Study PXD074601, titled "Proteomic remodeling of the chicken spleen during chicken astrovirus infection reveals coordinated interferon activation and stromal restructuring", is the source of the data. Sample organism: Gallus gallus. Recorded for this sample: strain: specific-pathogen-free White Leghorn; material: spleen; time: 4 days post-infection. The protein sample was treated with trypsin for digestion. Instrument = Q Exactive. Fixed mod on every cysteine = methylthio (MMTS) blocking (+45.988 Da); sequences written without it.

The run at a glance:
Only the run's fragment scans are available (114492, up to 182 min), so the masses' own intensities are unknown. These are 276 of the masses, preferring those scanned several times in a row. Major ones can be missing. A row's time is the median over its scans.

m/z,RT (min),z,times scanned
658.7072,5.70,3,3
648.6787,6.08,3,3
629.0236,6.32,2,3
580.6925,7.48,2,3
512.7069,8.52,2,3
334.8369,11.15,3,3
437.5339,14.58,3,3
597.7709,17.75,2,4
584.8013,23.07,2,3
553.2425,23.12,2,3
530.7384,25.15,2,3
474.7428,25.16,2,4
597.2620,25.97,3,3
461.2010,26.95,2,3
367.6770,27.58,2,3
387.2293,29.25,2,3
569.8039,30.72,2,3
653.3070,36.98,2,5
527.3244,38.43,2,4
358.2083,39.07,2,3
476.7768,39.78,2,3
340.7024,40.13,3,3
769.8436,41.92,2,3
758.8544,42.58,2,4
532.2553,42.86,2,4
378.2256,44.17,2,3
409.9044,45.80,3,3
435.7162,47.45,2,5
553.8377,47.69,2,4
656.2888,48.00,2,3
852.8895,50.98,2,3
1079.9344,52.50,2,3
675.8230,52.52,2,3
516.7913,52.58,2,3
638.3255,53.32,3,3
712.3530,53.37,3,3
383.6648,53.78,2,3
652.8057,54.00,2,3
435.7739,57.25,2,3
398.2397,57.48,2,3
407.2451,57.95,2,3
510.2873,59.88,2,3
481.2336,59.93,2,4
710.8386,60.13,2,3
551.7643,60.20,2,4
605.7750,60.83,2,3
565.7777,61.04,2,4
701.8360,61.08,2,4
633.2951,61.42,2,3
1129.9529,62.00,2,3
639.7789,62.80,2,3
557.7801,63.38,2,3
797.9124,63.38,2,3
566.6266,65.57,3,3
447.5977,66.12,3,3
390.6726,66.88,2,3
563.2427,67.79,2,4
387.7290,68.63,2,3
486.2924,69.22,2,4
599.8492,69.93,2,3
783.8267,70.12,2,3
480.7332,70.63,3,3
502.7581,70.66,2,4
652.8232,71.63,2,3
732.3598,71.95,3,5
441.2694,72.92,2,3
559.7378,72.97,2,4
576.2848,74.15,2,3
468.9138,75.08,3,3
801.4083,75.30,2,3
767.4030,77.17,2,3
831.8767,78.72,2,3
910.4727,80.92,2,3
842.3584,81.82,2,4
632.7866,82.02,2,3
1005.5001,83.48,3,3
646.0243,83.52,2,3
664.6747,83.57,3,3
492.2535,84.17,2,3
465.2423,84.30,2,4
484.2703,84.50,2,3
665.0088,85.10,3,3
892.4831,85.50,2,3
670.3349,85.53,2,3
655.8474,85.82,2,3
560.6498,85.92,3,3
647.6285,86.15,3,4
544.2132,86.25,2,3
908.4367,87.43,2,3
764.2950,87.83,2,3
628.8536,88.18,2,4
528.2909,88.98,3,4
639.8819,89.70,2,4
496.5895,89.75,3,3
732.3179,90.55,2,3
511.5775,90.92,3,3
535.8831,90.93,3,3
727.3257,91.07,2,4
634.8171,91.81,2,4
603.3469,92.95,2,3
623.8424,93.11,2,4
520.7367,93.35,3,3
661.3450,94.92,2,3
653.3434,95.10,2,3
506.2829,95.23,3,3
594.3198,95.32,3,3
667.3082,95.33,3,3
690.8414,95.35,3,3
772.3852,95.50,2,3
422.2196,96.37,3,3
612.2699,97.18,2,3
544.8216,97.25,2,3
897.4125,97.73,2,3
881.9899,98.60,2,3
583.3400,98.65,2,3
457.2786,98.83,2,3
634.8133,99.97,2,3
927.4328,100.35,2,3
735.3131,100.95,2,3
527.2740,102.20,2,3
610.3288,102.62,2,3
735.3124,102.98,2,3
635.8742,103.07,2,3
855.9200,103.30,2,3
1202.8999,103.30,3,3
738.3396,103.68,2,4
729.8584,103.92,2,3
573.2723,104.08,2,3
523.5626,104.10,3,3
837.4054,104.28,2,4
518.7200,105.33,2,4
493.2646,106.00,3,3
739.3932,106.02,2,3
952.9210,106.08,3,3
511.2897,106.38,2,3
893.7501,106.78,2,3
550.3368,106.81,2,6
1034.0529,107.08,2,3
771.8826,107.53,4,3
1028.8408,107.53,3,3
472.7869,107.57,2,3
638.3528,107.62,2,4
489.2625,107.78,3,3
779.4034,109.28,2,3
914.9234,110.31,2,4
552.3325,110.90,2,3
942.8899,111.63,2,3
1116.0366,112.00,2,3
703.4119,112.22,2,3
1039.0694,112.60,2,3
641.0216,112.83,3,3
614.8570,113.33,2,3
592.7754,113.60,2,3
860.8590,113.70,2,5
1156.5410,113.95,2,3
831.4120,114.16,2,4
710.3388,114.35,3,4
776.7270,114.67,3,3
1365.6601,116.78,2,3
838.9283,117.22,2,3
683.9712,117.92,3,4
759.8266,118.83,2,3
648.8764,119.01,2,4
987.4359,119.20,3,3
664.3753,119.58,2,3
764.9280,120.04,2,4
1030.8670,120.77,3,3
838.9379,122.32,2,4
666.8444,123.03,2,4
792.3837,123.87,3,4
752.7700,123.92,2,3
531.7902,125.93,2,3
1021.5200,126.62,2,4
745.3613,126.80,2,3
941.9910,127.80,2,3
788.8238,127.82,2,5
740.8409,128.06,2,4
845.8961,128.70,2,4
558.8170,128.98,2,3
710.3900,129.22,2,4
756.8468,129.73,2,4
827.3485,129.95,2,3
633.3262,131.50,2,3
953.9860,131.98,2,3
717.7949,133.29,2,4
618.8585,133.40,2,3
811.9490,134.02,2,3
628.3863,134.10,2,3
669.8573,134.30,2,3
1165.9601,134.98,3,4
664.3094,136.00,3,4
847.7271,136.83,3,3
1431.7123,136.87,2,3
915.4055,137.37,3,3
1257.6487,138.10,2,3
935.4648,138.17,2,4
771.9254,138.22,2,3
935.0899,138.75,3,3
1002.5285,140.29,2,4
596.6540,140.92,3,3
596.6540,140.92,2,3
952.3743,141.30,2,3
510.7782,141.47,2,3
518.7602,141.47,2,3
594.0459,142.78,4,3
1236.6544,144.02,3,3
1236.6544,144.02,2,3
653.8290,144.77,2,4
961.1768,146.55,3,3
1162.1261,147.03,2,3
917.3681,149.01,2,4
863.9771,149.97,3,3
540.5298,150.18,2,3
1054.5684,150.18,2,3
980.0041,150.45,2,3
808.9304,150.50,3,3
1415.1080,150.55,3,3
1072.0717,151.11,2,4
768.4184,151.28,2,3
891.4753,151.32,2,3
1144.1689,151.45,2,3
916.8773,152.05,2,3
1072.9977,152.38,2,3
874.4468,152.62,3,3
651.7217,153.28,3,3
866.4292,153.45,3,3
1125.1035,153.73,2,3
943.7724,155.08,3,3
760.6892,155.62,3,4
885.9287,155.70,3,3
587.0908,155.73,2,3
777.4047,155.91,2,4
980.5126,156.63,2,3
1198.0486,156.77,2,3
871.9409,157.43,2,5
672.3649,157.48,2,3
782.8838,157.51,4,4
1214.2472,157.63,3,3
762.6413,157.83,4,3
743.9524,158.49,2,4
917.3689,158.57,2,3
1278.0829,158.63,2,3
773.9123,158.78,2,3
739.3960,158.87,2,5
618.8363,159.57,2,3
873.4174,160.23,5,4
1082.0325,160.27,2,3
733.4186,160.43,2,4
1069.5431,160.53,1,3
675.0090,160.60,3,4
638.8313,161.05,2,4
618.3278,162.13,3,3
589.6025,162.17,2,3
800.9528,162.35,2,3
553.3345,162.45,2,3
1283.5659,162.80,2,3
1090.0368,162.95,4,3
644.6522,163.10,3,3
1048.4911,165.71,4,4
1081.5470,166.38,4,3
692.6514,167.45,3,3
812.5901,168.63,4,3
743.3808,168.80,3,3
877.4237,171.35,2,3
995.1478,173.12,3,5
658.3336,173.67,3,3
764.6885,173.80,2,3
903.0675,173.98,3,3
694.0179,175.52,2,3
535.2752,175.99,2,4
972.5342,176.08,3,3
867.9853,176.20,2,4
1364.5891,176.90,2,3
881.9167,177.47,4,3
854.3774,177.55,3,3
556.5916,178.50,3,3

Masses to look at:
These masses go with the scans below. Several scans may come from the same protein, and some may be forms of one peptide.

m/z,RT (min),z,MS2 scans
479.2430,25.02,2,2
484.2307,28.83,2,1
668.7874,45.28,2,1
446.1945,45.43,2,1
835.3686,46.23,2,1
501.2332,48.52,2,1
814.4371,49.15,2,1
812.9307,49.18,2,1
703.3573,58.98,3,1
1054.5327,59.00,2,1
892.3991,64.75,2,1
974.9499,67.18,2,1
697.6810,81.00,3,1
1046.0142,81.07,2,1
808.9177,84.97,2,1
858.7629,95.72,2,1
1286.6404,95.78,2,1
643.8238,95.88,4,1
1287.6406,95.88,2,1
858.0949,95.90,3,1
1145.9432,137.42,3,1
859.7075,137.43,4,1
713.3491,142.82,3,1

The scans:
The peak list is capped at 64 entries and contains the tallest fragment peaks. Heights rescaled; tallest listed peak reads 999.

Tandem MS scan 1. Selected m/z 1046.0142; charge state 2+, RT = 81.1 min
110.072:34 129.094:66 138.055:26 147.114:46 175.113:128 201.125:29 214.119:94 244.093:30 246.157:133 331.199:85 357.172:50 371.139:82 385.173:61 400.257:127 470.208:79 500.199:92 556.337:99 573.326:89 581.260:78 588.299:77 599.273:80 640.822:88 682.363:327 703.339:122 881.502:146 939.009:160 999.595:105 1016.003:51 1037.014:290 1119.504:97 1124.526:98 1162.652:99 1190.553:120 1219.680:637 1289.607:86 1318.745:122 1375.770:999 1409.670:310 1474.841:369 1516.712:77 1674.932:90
Proposed peptide: [Gln->pyro-Glu]-QMQVVLERPETDHVAEAR
Probability: 90%
From: Fibrinogen alpha chain (FGA, P14448)
Matched peaks:
y2: 246.157
y10: 1124.526
y11++: 640.822
b3: 371.139
b4: 470.208
b6: 682.363
b12: 1409.670
b10-H2O++: 588.299
prec-H2O++: 1037.014
imm. H: 110.072

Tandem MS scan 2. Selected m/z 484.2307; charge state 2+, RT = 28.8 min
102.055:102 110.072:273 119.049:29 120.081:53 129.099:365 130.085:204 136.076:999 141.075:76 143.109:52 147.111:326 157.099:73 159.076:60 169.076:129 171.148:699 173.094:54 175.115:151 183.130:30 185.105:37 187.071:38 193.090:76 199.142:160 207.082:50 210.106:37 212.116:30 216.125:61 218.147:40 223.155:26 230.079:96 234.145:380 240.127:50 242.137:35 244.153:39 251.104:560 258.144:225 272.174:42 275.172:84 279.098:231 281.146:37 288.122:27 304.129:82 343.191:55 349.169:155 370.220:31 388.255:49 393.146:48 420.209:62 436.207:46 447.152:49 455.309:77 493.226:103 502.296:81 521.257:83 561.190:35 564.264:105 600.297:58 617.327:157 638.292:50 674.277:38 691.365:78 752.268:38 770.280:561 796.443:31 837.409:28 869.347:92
Proposed peptide: EGYDNIQK isolated at M+1
Probability: 99%
From: Fibrinogen alpha chain (FGA, P14448)
Matched peaks:
y1: 147.111
y2: 275.172
y3: 388.255
y4: 502.296
y5: 617.327
y7: 837.409
b2: 187.071
y1-NH3: 130.085
y2-NH3: 258.144
y5-NH3: 600.297
b4-H2O: 447.152
b5-H2O: 561.190
b6-H2O: 674.277
a1: 102.055
a2: 159.076
imm. Y: 136.076

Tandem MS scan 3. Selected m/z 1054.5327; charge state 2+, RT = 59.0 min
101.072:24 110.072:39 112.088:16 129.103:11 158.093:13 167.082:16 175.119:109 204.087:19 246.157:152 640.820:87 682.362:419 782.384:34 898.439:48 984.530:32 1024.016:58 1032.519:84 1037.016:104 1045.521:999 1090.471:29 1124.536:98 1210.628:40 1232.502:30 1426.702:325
Against scan 1, the neutral mass is about 17.04 Da heavier. Shared peaks include that scan's y2, y10 and y11++. Shifted by that mass: scan 1's b12 to 1426.702.
Proposed peptide: QMQVVLERPETDHVAEAR
Probability: 90%
From: Fibrinogen alpha chain (FGA, P14448)
Matched peaks:
y1: 175.119
y2: 246.157
y6: 682.362
y8: 898.439
y10: 1124.536
y11++: 640.820
b8: 984.530
b10: 1210.628
b12: 1426.702
b13++: 782.384
y1-NH3: 158.093
a1: 101.072
prec-H2O++: 1045.521
imm. H: 110.072
imm. R-NH3: 112.088

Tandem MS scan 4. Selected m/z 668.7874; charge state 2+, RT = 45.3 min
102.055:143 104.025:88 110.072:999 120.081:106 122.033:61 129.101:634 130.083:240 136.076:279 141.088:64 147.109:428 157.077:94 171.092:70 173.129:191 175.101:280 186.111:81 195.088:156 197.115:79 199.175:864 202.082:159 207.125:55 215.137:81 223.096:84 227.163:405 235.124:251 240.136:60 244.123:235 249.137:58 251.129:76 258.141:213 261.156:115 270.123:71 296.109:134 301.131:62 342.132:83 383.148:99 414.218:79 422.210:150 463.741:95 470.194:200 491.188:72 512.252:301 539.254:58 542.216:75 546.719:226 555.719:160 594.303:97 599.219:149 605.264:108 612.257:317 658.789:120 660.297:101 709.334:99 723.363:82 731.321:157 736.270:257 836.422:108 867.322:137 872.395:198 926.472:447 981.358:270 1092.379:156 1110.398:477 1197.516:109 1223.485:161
Proposed peptide: ILENMHESSCK
Probability: 99%
From: Fibrinogen alpha chain (FGA, P14448)
Matched peaks:
y2: 296.109
y3: 383.148
y5: 599.219
y6: 736.270
y7: 867.322
y8: 981.358
y8++: 491.188
y9: 1110.398
y10: 1223.485
y10++: 612.257
y1-H2O: 129.101
y9-H2O: 1092.379
imm. E: 102.055
imm. H: 110.072

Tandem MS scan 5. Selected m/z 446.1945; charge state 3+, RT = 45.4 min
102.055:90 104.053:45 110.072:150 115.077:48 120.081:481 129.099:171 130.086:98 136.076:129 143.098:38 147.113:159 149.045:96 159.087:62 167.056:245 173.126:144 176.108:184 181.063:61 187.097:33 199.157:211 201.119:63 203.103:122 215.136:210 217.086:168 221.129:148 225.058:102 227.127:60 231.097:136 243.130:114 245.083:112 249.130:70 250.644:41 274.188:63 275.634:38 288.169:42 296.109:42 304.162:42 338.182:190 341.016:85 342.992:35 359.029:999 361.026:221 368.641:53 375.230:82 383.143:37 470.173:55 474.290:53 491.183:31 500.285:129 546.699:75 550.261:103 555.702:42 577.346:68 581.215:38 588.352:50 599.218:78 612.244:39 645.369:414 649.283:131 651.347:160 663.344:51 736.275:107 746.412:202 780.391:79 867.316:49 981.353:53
The same neutral mass as scan 4, in a different charge state and at about the same time. The peaks in common include scan 4's y2, y3, y5, y6, y7, y8, y8++ and y10++.
Proposed peptide: ILENMHESSCK
Probability: 90%
From: Fibrinogen alpha chain (FGA, P14448)
Matched peaks:
y1: 147.113
y2: 296.109
y3: 383.143
y4: 470.173
y5: 599.218
y6: 736.275
y6++: 368.641
y7: 867.316
y8: 981.353
y8++: 491.183
y9++: 555.702
y10++: 612.244
y1-NH3: 130.086
y9-H2O++: 546.699
imm. E: 102.055
imm. M: 104.053
imm. H: 110.072

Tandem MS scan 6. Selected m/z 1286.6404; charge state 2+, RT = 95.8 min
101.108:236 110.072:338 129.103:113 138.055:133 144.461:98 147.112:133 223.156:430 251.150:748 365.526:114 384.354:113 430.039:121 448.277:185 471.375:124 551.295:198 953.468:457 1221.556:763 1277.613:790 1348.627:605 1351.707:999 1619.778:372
Proposed peptide: HLTQASSIDMHPDFQTTTLSTLK
Probability: 90%
From: Fibrinogen alpha chain (FGA, P14448)
Matched peaks:
y1: 147.112
y4: 448.277
y12: 1351.707
y14: 1619.778
b2: 251.150
b5: 551.295
b9: 953.468
b11: 1221.556
y1-H2O: 129.103
a2: 223.156
prec-H2O++: 1277.613
imm. K: 101.108
imm. H: 110.072

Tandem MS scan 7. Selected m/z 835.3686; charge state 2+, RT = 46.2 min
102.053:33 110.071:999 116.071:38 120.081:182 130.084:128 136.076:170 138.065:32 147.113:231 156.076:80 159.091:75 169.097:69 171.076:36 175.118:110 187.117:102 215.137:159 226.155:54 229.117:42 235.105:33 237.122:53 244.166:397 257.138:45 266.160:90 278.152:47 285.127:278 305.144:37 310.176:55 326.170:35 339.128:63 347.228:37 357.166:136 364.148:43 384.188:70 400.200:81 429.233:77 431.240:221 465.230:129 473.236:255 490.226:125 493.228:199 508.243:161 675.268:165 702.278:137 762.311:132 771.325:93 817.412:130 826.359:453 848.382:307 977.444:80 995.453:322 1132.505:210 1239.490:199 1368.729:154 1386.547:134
Proposed peptide: EGSTYHFSGTGDFHK
Probability: 90%
From: Fibrinogen alpha chain (FGA, P14448)
Matched peaks:
y1: 147.113
y3: 431.240
y8: 848.382
y9: 995.453
y10: 1132.505
b6: 675.268
b12: 1239.490
b13: 1386.547
b14++: 762.311
y1-NH3: 130.084
y2-H2O: 266.160
y9-H2O: 977.444
a1: 102.053
prec-H2O++: 826.359
int FS: 235.105
imm. H: 110.071
imm. F: 120.081
imm. Y: 136.076

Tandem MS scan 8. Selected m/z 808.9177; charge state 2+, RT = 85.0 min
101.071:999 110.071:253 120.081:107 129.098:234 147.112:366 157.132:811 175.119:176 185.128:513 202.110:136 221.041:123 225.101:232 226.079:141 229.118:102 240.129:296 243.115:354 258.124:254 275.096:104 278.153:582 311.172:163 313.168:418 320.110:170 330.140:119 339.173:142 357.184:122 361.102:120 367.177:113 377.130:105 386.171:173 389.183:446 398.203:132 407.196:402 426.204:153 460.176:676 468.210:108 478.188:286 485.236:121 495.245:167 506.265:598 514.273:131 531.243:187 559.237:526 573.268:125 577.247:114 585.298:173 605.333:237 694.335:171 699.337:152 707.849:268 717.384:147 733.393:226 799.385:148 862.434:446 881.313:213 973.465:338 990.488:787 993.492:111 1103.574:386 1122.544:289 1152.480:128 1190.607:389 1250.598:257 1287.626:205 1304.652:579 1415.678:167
Proposed peptide: ALQNSIQEQVVEMK
Probability: 99%
From: Fibrinogen alpha chain (FGA, P14448)
Matched peaks:
y1: 147.112
y2: 278.153
y3: 407.196
y4: 506.265
y5: 605.333
y6: 733.393
y7: 862.434
y8: 990.488
y9: 1103.574
y10: 1190.607
y11: 1304.652
b2: 185.128
y3-H2O: 389.183
y8-NH3: 973.465
y11-NH3: 1287.626
y12-NH3: 1415.678
y12-H2O++: 707.849
a2: 157.132
int VE: 229.118
int QNS: 330.140
int QEQV: 485.236
imm. Q: 101.071

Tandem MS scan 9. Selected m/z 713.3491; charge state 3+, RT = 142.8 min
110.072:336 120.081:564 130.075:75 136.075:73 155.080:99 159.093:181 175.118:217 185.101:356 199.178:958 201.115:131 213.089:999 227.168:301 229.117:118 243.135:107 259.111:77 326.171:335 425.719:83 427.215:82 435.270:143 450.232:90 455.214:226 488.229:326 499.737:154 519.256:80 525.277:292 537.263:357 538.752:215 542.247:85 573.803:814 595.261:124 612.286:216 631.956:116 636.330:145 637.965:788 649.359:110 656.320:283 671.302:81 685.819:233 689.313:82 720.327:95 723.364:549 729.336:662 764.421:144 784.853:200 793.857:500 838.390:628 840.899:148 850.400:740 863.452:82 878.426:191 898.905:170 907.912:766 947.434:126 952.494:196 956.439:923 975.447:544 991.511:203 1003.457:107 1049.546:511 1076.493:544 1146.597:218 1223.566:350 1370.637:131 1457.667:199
Proposed peptide: LLPDLESFFTHDSVSTSSR
Probability: 99%
From: Fibrinogen alpha chain (FGA, P14448)
Matched peaks:
y1: 175.118
y4: 450.232
y5: 537.263
y6: 636.330
y7: 723.364
y8: 838.390
y9: 975.447
y9++: 488.229
y10: 1076.493
y10++: 538.752
y11: 1223.566
y11++: 612.286
y12: 1370.637
y12++: 685.819
y13: 1457.667
y13++: 729.336
y14++: 793.857
y15++: 850.400
y16++: 907.912
y17++: 956.439
y17+++: 637.965
y5-H2O: 519.256
y13-H2O++: 720.327
y14-H2O++: 784.853
y16-H2O++: 898.905
y17-H2O++: 947.434
a2: 199.178
int PD: 213.089
int DL: 229.117
int LE: 243.135
int LPD: 326.171
int PDLE: 455.214
int PDLES: 542.247
int PDLESF: 689.313
imm. H: 110.072
imm. F: 120.081

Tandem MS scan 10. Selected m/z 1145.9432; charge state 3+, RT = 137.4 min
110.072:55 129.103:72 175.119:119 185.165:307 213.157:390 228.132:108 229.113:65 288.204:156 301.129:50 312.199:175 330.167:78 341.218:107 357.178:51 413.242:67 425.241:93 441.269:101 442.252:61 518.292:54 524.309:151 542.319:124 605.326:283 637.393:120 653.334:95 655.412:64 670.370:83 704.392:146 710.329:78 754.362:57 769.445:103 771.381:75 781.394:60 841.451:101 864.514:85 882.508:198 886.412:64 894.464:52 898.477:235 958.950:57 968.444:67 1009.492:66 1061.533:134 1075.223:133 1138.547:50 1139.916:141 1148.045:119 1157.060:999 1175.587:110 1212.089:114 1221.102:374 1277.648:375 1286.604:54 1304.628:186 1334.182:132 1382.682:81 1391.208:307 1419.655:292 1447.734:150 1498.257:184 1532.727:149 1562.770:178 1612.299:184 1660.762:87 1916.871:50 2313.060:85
Proposed peptide: VIVETINILKPGLEGAQQLDENYGHVSTELR
Probability: 99%
From: Fibrinogen alpha chain (FGA, P14448)
Matched peaks:
y1: 175.119
y2: 288.204
y4: 518.292
y5: 605.326
y6: 704.392
y7: 841.451
y8: 898.477
y9: 1061.533
y10: 1175.587
y11: 1304.628
y12: 1419.655
y12++: 710.329
y13: 1532.727
y14: 1660.762
y17++: 958.950
y21++: 1157.060
y22++: 1221.102
y23++: 1277.648
y24++: 1334.182
y25++: 1391.208
y26++: 1447.734
y27++: 1498.257
y28++: 1562.770
y29+++: 1075.223
b2: 213.157
b4: 441.269
b5: 542.319
b6: 655.412
b7: 769.445
y11-H2O: 1286.604
y15-NH3++: 886.412
y21-H2O++: 1148.045
y22-H2O++: 1212.089
y25-NH3++: 1382.682
b5-H2O: 524.309
b6-H2O: 637.393
b8-H2O: 864.514
a2: 185.165
prec-H2O+++: 1139.916
int IN: 228.132
int VET: 330.167
int INI: 341.218
int QLD: 357.178
imm. H: 110.072

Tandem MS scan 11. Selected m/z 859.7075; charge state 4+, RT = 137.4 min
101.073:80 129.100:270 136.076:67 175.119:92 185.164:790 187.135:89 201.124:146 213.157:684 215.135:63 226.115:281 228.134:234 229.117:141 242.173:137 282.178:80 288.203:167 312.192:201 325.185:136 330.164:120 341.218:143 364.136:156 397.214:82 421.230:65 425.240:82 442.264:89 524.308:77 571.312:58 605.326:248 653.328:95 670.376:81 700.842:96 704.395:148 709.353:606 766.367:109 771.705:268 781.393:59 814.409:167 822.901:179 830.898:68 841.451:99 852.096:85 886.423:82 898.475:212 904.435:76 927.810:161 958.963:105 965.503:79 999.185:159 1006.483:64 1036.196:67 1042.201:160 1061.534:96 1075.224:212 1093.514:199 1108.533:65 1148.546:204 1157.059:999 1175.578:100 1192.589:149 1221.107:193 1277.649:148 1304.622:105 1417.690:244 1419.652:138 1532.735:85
Same neutral mass as scan 10, at another charge and at about the same time. Recurring here: that scan's y11, y12, y13, y17++, y21++, y22++, y23++ and y29+++.
Proposed peptide: VIVETINILKPGLEGAQQLDENYGHVSTELR
Probability: 99%
From: Fibrinogen alpha chain (FGA, P14448)
Matched peaks:
y1: 175.119
y2: 288.203
y5: 605.326
y6: 704.395
y7: 841.451
y7++: 421.230
y8: 898.475
y9: 1061.534
y10: 1175.578
y11: 1304.622
y12: 1419.652
y13: 1532.735
y14++: 830.898
y17++: 958.963
y20++: 1108.533
y21++: 1157.059
y21+++: 771.705
y22++: 1221.107
y22+++: 814.409
y23++: 1277.649
y23+++: 852.096
y25+++: 927.810
y26+++: 965.503
y27+++: 999.185
y28+++: 1042.201
y29+++: 1075.224
b2: 213.157
y15-NH3++: 886.423
y21-NH3++: 1148.546
b5-H2O: 524.308
a2: 185.164
int VE-CO: 201.124
int IN: 228.134
int VE: 229.117
int VET: 330.164
int INI: 341.218
int TINI: 442.264
imm. Y: 136.076

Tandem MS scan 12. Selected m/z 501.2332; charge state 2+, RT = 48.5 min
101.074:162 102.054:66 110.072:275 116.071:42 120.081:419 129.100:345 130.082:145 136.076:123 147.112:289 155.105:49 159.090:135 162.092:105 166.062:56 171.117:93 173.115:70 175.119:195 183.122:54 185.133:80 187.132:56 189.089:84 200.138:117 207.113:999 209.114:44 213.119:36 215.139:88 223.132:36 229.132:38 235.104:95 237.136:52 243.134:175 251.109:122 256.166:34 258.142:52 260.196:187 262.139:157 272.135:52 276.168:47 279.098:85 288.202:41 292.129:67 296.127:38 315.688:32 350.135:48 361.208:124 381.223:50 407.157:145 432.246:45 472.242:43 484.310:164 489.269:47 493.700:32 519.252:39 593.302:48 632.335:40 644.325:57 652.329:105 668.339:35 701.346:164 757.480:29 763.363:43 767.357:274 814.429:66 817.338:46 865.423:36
Proposed peptide: SFDYQVDK
Probability: 99%
From: Fibrinogen alpha chain (FGA, P14448)
Matched peaks:
y1: 147.112
y2: 262.139
y3: 361.208
y4: 489.269
y5: 652.329
y6: 767.357
b2: 235.104
b3: 350.135
y4-NH3: 472.242
a2: 207.113
int DYQ: 407.157
imm. F: 120.081
imm. Y: 136.076

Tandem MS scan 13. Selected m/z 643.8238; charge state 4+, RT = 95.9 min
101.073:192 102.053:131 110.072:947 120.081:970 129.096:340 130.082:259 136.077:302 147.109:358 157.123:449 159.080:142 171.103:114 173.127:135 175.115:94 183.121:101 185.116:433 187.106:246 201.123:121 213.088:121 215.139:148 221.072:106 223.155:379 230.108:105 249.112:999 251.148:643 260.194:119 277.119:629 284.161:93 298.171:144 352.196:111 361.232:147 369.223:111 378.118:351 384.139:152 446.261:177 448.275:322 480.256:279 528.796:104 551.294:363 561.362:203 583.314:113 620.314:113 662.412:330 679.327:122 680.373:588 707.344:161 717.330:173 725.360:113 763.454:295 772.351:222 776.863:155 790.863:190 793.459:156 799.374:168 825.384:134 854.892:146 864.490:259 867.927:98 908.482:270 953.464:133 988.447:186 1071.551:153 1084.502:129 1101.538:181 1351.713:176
The same neutral mass as scan 6, at another charge and at about the same time. Shared peaks include that scan's b2, b5, b9, y4 and y12.
Proposed peptide: HLTQASSIDMHPDFQTTTLSTLK
Probability: 99%
From: Fibrinogen alpha chain (FGA, P14448)
Matched peaks:
y2: 260.194
y4: 448.275
y5: 561.362
y6: 662.412
y7: 763.454
y8: 864.490
y12: 1351.713
y15++: 867.927
b2: 251.148
b3: 352.196
b4: 480.256
b5: 551.294
b7: 725.360
b9: 953.464
b10: 1084.502
b13++: 717.330
b14++: 790.863
b15++: 854.892
b6-H2O: 620.314
b7-H2O: 707.344
a2: 223.155
int SI-CO: 173.127
int SI: 201.123
int PD: 213.088
int LT: 215.139
imm. H: 110.072
imm. F: 120.081

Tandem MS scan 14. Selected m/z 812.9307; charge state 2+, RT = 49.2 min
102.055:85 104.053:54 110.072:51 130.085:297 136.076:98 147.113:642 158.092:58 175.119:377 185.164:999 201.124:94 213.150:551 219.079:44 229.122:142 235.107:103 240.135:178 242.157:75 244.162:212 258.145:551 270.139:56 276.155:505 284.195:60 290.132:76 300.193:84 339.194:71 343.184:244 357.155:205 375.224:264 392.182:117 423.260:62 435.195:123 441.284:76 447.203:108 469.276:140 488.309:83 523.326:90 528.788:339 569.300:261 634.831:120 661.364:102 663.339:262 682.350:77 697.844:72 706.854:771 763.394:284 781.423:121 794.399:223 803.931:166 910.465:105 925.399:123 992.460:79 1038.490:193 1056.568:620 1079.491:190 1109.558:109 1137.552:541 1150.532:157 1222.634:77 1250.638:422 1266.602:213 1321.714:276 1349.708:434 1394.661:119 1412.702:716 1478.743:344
Proposed peptide: VISGPDGPREEIVEK
Probability: 99%
From: Fibrinogen alpha chain (FGA, P14448)
Matched peaks:
y1: 147.113
y2: 276.155
y3: 375.224
y4: 488.309
y9: 1056.568
y9++: 528.788
y11++: 634.831
y12++: 663.339
y13: 1412.702
y13++: 706.854
y14++: 763.394
b3: 300.193
b11: 1137.552
b12: 1250.638
b13: 1349.708
b14: 1478.743
y1-NH3: 130.085
y2-H2O: 258.145
y13-H2O++: 697.844
a2: 185.164
a11: 1109.558
a13: 1321.714
prec-H2O++: 803.931
int IS: 201.124
imm. E: 102.055

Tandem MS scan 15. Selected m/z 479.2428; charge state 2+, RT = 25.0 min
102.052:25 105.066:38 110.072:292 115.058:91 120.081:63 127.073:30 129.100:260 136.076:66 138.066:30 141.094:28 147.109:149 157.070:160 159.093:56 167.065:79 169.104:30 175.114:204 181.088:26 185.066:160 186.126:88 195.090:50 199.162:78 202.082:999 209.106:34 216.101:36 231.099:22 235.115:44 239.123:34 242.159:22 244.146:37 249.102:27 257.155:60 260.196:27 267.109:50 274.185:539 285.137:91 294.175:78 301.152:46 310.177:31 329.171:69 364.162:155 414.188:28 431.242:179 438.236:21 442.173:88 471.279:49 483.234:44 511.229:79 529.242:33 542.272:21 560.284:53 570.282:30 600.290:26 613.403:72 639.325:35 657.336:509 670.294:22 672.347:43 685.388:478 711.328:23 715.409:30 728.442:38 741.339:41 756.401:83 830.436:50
Proposed peptide: SNVPEHFK
Probability: 95%
From: Fibrinogen alpha chain (FGA, P14448)
Matched peaks:
y3: 431.242
y4: 560.284
y5: 657.336
y5++: 329.171
y6: 756.401
b2: 202.082
b3: 301.152
y4-H2O: 542.272
y5-H2O: 639.325
int PEH: 364.162
int PEHF: 511.229
imm. H: 110.072
imm. F: 120.081

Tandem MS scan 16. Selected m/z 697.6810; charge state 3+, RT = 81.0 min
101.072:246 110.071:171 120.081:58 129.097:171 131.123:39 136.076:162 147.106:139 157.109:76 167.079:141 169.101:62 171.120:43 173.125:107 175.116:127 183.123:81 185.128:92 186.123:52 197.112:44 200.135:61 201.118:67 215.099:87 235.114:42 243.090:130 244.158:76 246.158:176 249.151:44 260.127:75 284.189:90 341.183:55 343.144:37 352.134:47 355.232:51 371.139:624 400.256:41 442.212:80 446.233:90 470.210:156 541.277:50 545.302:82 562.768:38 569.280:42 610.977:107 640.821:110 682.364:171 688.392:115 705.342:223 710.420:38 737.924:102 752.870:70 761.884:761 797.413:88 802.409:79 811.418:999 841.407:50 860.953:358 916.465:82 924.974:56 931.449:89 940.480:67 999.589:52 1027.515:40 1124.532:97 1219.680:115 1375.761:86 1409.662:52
The same neutral mass as scan 1, in a different charge state and at about the same time. The peaks in common include that scan's b3, b4, b6, b12, y2, y10 and y11++.
Proposed peptide: [Gln->pyro-Glu]-QMQVVLERPETDHVAEAR
Probability: 99%
From: Fibrinogen alpha chain (FGA, P14448)
Matched peaks:
y1: 175.116
y2: 246.158
y4: 446.233
y5: 545.302
y10: 1124.532
y10++: 562.768
y11++: 640.821
y13++: 761.884
y14++: 811.418
y15++: 860.953
y16++: 924.974
b3: 371.139
b4: 470.210
b5: 569.280
b6: 682.364
b12: 1409.662
b12++: 705.342
y1-H2O: 157.109
y13-H2O++: 752.870
y14-H2O++: 802.409
y16-NH3++: 916.465
a3: 343.144
a4: 442.212
a5: 541.277
imm. Q: 101.072
imm. H: 110.071

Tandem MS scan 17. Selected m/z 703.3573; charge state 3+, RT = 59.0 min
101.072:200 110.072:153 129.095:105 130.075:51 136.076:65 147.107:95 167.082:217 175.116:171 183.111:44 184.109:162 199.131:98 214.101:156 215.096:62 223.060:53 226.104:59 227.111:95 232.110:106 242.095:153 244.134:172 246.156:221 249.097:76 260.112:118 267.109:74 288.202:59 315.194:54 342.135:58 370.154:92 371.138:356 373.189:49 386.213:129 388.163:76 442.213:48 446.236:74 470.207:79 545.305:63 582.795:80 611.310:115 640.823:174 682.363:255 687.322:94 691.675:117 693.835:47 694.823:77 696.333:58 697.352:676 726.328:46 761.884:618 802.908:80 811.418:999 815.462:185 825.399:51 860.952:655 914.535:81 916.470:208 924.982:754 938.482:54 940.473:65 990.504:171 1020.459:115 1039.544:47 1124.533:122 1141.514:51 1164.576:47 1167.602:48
The same neutral mass as scan 3, at another charge and at about the same time. Recurring here: scan 3's y2, y6, y10 and y11++.
Proposed peptide: QMQVVLERPETDHVAEAR
Probability: 99%
From: Fibrinogen alpha chain (FGA, P14448)
Matched peaks:
y2: 246.156
y4: 446.236
y5: 545.305
y6: 682.363
y10: 1124.533
y11++: 640.823
y13++: 761.884
y14++: 811.418
y15++: 860.952
y16++: 924.982
y17++: 990.504
b3: 388.163
y12-H2O++: 696.333
y14-NH3++: 802.908
y16-NH3++: 916.470
b2-H2O: 242.095
b3-H2O: 370.154
b3-NH3: 371.138
b4-NH3: 470.207
a1: 101.072
a2: 232.110
prec-H2O+++: 697.352
imm. H: 110.072

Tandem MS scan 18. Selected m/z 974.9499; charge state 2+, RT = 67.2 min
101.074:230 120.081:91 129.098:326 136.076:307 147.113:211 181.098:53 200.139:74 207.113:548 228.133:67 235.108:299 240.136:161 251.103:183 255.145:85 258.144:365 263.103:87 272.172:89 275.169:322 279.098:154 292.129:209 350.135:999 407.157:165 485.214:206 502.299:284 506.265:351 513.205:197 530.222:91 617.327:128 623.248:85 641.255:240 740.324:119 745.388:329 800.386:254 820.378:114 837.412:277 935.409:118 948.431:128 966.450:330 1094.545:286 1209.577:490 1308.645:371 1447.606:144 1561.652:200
Relative to scan 12, the neutral mass is about 947.43 Da heavier. Shared peaks include that scan's b2, b3 and y1. Moved by the same mass: that scan's y2 to 1209.577 (y10 here), y3 to 1308.645 (y11 here).
Proposed peptide: SFDYQVDKEGYDNIQK
Probability: 99%
From: Fibrinogen alpha chain (FGA, P14448)
Matched peaks:
y1: 147.113
y2: 275.169
y4: 502.299
y5: 617.327
y7: 837.412
y8: 966.450
y9: 1094.545
y10: 1209.577
y11: 1308.645
y13++: 800.386
b2: 235.108
b3: 350.135
b4: 513.205
b5: 641.255
b6: 740.324
b12: 1447.606
b13: 1561.652
y2-NH3: 258.144
y7-NH3: 820.378
b5-H2O: 623.248
a2: 207.113
int QV-CO: 200.139
int QV: 228.133
int DY-CO: 251.103
int FD: 263.103
int DY: 279.098
int YQ: 292.129
int DYQ: 407.157
imm. F: 120.081
imm. Y: 136.076

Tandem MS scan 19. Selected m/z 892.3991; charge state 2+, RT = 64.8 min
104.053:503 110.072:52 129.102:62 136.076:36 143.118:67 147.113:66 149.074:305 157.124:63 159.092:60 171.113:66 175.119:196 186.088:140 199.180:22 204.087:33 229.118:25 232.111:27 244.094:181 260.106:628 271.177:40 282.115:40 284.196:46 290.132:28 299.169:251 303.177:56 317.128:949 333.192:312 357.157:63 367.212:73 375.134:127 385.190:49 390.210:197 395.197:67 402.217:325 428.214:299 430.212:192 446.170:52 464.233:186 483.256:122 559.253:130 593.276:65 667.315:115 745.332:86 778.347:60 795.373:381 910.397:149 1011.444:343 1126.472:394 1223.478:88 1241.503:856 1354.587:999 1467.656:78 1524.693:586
Proposed peptide: MQGIIDDTDQNYSQR
Probability: 99%
From: Fibrinogen alpha chain (FGA, P14448)
Matched peaks:
y1: 175.119
y2: 303.177
y3: 390.210
y5: 667.315
y6: 795.373
y7: 910.397
y8: 1011.444
y9: 1126.472
y10: 1241.503
y11: 1354.587
y13: 1524.693
b2: 260.106
b3: 317.128
b4: 430.212
y6-NH3: 778.347
a2: 232.111
a4: 402.217
int GI-CO: 143.118
int GI: 171.113
int QG: 186.088
int ID: 229.118
int DQ: 244.094
int GII: 284.196
int QGI: 299.169
imm. M: 104.053
imm. Y: 136.076

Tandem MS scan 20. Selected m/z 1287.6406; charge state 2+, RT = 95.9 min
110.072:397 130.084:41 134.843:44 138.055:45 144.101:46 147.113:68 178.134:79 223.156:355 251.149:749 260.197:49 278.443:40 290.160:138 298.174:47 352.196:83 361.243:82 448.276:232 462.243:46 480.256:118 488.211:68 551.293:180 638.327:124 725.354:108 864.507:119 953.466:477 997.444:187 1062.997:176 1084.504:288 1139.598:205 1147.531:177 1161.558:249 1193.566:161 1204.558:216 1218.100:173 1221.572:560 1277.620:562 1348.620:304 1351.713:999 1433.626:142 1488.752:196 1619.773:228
Proposed peptide: HLTQASSIDMHPDFQTTTLSTLK isolated at M+2
Probability: 99%
From: Fibrinogen alpha chain (FGA, P14448)
Matched peaks:
y1: 147.113
y2: 260.197
y3: 361.243
y4: 448.276
y8: 864.507
y12: 1351.713
y13: 1488.752
y21++: 1161.558
y22++: 1218.100
b2: 251.149
b3: 352.196
b4: 480.256
b5: 551.293
b6: 638.327
b7: 725.354
b9: 953.466
b10: 1084.504
b11: 1221.572
b13: 1433.626
b19++: 1062.997
y1-NH3: 130.084
b4-H2O: 462.243
b11-NH3: 1204.558
b18-H2O++: 997.444
a2: 223.156
a11: 1193.566
prec-H2O++: 1277.620
int PDFQ: 488.211
imm. H: 110.072

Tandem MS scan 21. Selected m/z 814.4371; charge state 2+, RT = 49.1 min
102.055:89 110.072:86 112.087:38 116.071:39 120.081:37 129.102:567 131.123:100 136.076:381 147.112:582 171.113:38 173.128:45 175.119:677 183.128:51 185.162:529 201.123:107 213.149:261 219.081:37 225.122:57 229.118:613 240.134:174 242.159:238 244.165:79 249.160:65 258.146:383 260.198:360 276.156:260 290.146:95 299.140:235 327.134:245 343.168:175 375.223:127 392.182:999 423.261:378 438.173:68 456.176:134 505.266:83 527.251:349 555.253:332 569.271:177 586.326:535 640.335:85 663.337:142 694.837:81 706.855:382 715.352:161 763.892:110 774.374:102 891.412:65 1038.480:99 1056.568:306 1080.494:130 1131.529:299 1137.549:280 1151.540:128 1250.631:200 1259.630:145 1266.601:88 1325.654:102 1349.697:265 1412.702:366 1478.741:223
Proposed peptide: VISGPDGPREEIVEK isolated at M+3
Probability: 99%
From: Fibrinogen alpha chain (FGA, P14448)
Matched peaks:
y1: 147.112
y2: 276.156
y3: 375.223
y9: 1056.568
y12: 1325.654
y12++: 663.337
y13: 1412.702
y13++: 706.855
b11: 1137.549
b11++: 569.271
b12: 1250.631
b13: 1349.697
b14: 1478.741
y1-H2O: 129.102
y2-H2O: 258.146
a2: 185.162
imm. E: 102.055
imm. R-NH3: 112.087

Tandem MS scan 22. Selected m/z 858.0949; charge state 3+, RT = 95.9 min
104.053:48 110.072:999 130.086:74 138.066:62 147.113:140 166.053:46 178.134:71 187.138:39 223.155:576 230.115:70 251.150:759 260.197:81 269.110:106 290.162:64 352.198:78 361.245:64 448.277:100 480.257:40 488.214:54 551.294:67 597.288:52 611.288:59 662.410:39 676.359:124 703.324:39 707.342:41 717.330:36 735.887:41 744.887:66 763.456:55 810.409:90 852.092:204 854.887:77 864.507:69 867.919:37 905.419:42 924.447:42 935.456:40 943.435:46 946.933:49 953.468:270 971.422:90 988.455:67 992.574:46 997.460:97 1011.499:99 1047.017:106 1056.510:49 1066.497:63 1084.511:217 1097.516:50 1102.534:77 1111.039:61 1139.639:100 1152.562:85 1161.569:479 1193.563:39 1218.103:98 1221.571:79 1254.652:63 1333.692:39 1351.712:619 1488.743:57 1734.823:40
The same neutral mass as scan 13, in a different charge state and at about the same time. Shared peaks include that scan's b15++, y2, y4, y6, y7, y8, y12 and y15++.
Proposed peptide: HLTQASSIDMHPDFQTTTLSTLK
Probability: 99%
From: Fibrinogen alpha chain (FGA, P14448)
Matched peaks:
y1: 147.113
y2: 260.197
y3: 361.245
y4: 448.277
y6: 662.410
y7: 763.456
y8: 864.507
y10: 1139.639
y11: 1254.652
y12: 1351.712
y12++: 676.359
y13++: 744.887
y14++: 810.409
y15: 1734.823
y15++: 867.919
y18++: 1011.499
y19++: 1047.017
y20++: 1111.039
y21++: 1161.569
y22++: 1218.103
b2: 251.150
b3: 352.198
b4: 480.257
b5: 551.294
b9: 953.468
b10: 1084.511
b11: 1221.571
b11++: 611.288
b13++: 717.330
b15++: 854.887
b16++: 905.419
y1-NH3: 130.086
y12-H2O: 1333.692
y13-H2O++: 735.887
y20-NH3++: 1102.534
y21-H2O++: 1152.562
b7-H2O: 707.342
b9-H2O: 935.456
b10-H2O: 1066.497
b17-H2O++: 946.933
b18-H2O++: 997.460
b20-H2O++: 1097.516
a2: 223.155
a10: 1056.510
prec-H2O+++: 852.092
int TQ: 230.115
int PDFQ: 488.214
imm. M: 104.053
imm. H: 110.072

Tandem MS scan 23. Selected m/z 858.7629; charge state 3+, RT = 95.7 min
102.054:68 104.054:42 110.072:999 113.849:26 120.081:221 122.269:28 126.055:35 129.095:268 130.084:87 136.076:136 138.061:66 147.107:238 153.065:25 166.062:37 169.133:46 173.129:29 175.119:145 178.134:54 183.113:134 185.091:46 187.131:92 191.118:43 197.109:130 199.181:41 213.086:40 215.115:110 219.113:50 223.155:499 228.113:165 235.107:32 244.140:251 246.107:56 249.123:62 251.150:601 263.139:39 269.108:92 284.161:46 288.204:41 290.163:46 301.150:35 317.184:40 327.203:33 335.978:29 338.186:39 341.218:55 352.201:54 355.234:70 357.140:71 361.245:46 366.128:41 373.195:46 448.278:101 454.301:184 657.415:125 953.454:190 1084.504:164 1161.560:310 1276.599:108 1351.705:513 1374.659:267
Proposed peptide: HLTQASSIDMHPDFQTTTLSTLK isolated at M+2
Probability: 85%
From: Fibrinogen alpha chain (FGA, P14448)
Matched peaks:
y3: 361.245
y4: 448.278
y12: 1351.705
y21++: 1161.560
b2: 251.150
b3: 352.201
b9: 953.454
b10: 1084.504
a2: 223.155
int PD-CO: 185.091
int PD: 213.086
int ASS: 246.107
int MH: 269.108
int TQA: 301.150
imm. M: 104.054
imm. H: 110.072
imm. F: 120.081

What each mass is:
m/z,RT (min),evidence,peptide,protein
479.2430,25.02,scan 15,SNVPEHFK,FGA
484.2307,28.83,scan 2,EGYDNIQK isolated at M+1,FGA
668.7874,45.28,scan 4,ILENMHESSCK,FGA
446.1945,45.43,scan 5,ILENMHESSCK,FGA
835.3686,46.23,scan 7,EGSTYHFSGTGDFHK,FGA
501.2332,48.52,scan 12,SFDYQVDK,FGA
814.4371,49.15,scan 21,VISGPDGPREEIVEK isolated at M+3,FGA
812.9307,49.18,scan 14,VISGPDGPREEIVEK,FGA
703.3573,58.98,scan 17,QMQVVLERPETDHVAEAR,FGA
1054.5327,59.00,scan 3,QMQVVLERPETDHVAEAR,FGA
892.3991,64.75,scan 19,MQGIIDDTDQNYSQR,FGA
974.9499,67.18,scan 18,SFDYQVDKEGYDNIQK,FGA
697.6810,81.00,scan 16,[Gln->pyro-Glu]-QMQVVLERPETDHVAEAR,FGA
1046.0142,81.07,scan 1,[Gln->pyro-Glu]-QMQVVLERPETDHVAEAR,FGA
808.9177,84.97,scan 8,ALQNSIQEQVVEMK,FGA
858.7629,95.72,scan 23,HLTQASSIDMHPDFQTTTLSTLK isolated at M+2,FGA
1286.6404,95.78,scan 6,HLTQASSIDMHPDFQTTTLSTLK,FGA
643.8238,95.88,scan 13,HLTQASSIDMHPDFQTTTLSTLK,FGA
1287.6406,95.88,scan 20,HLTQASSIDMHPDFQTTTLSTLK isolated at M+2,FGA
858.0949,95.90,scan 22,HLTQASSIDMHPDFQTTTLSTLK,FGA
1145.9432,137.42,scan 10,VIVETINILKPGLEGAQQLDENYGHVSTELR,FGA
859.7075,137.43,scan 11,VIVETINILKPGLEGAQQLDENYGHVSTELR,FGA
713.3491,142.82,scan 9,LLPDLESFFTHDSVSTSSR,FGA

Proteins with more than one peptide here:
- Scans 1, 2, 3, 4, 5, 6, 7, 8, 9, 10, 11, 12, 13, 14, 15, 16, 17, 18, 19, 20, 21, 22 and 23: 13 peptides of Fibrinogen alpha chain (FGA, P14448). These scans cover residues 37-47, 70-84, 105-135, 154-167, 187-225, 232-239, 257-274, 318-332, 349-363 and 367-385 of its 741 residues.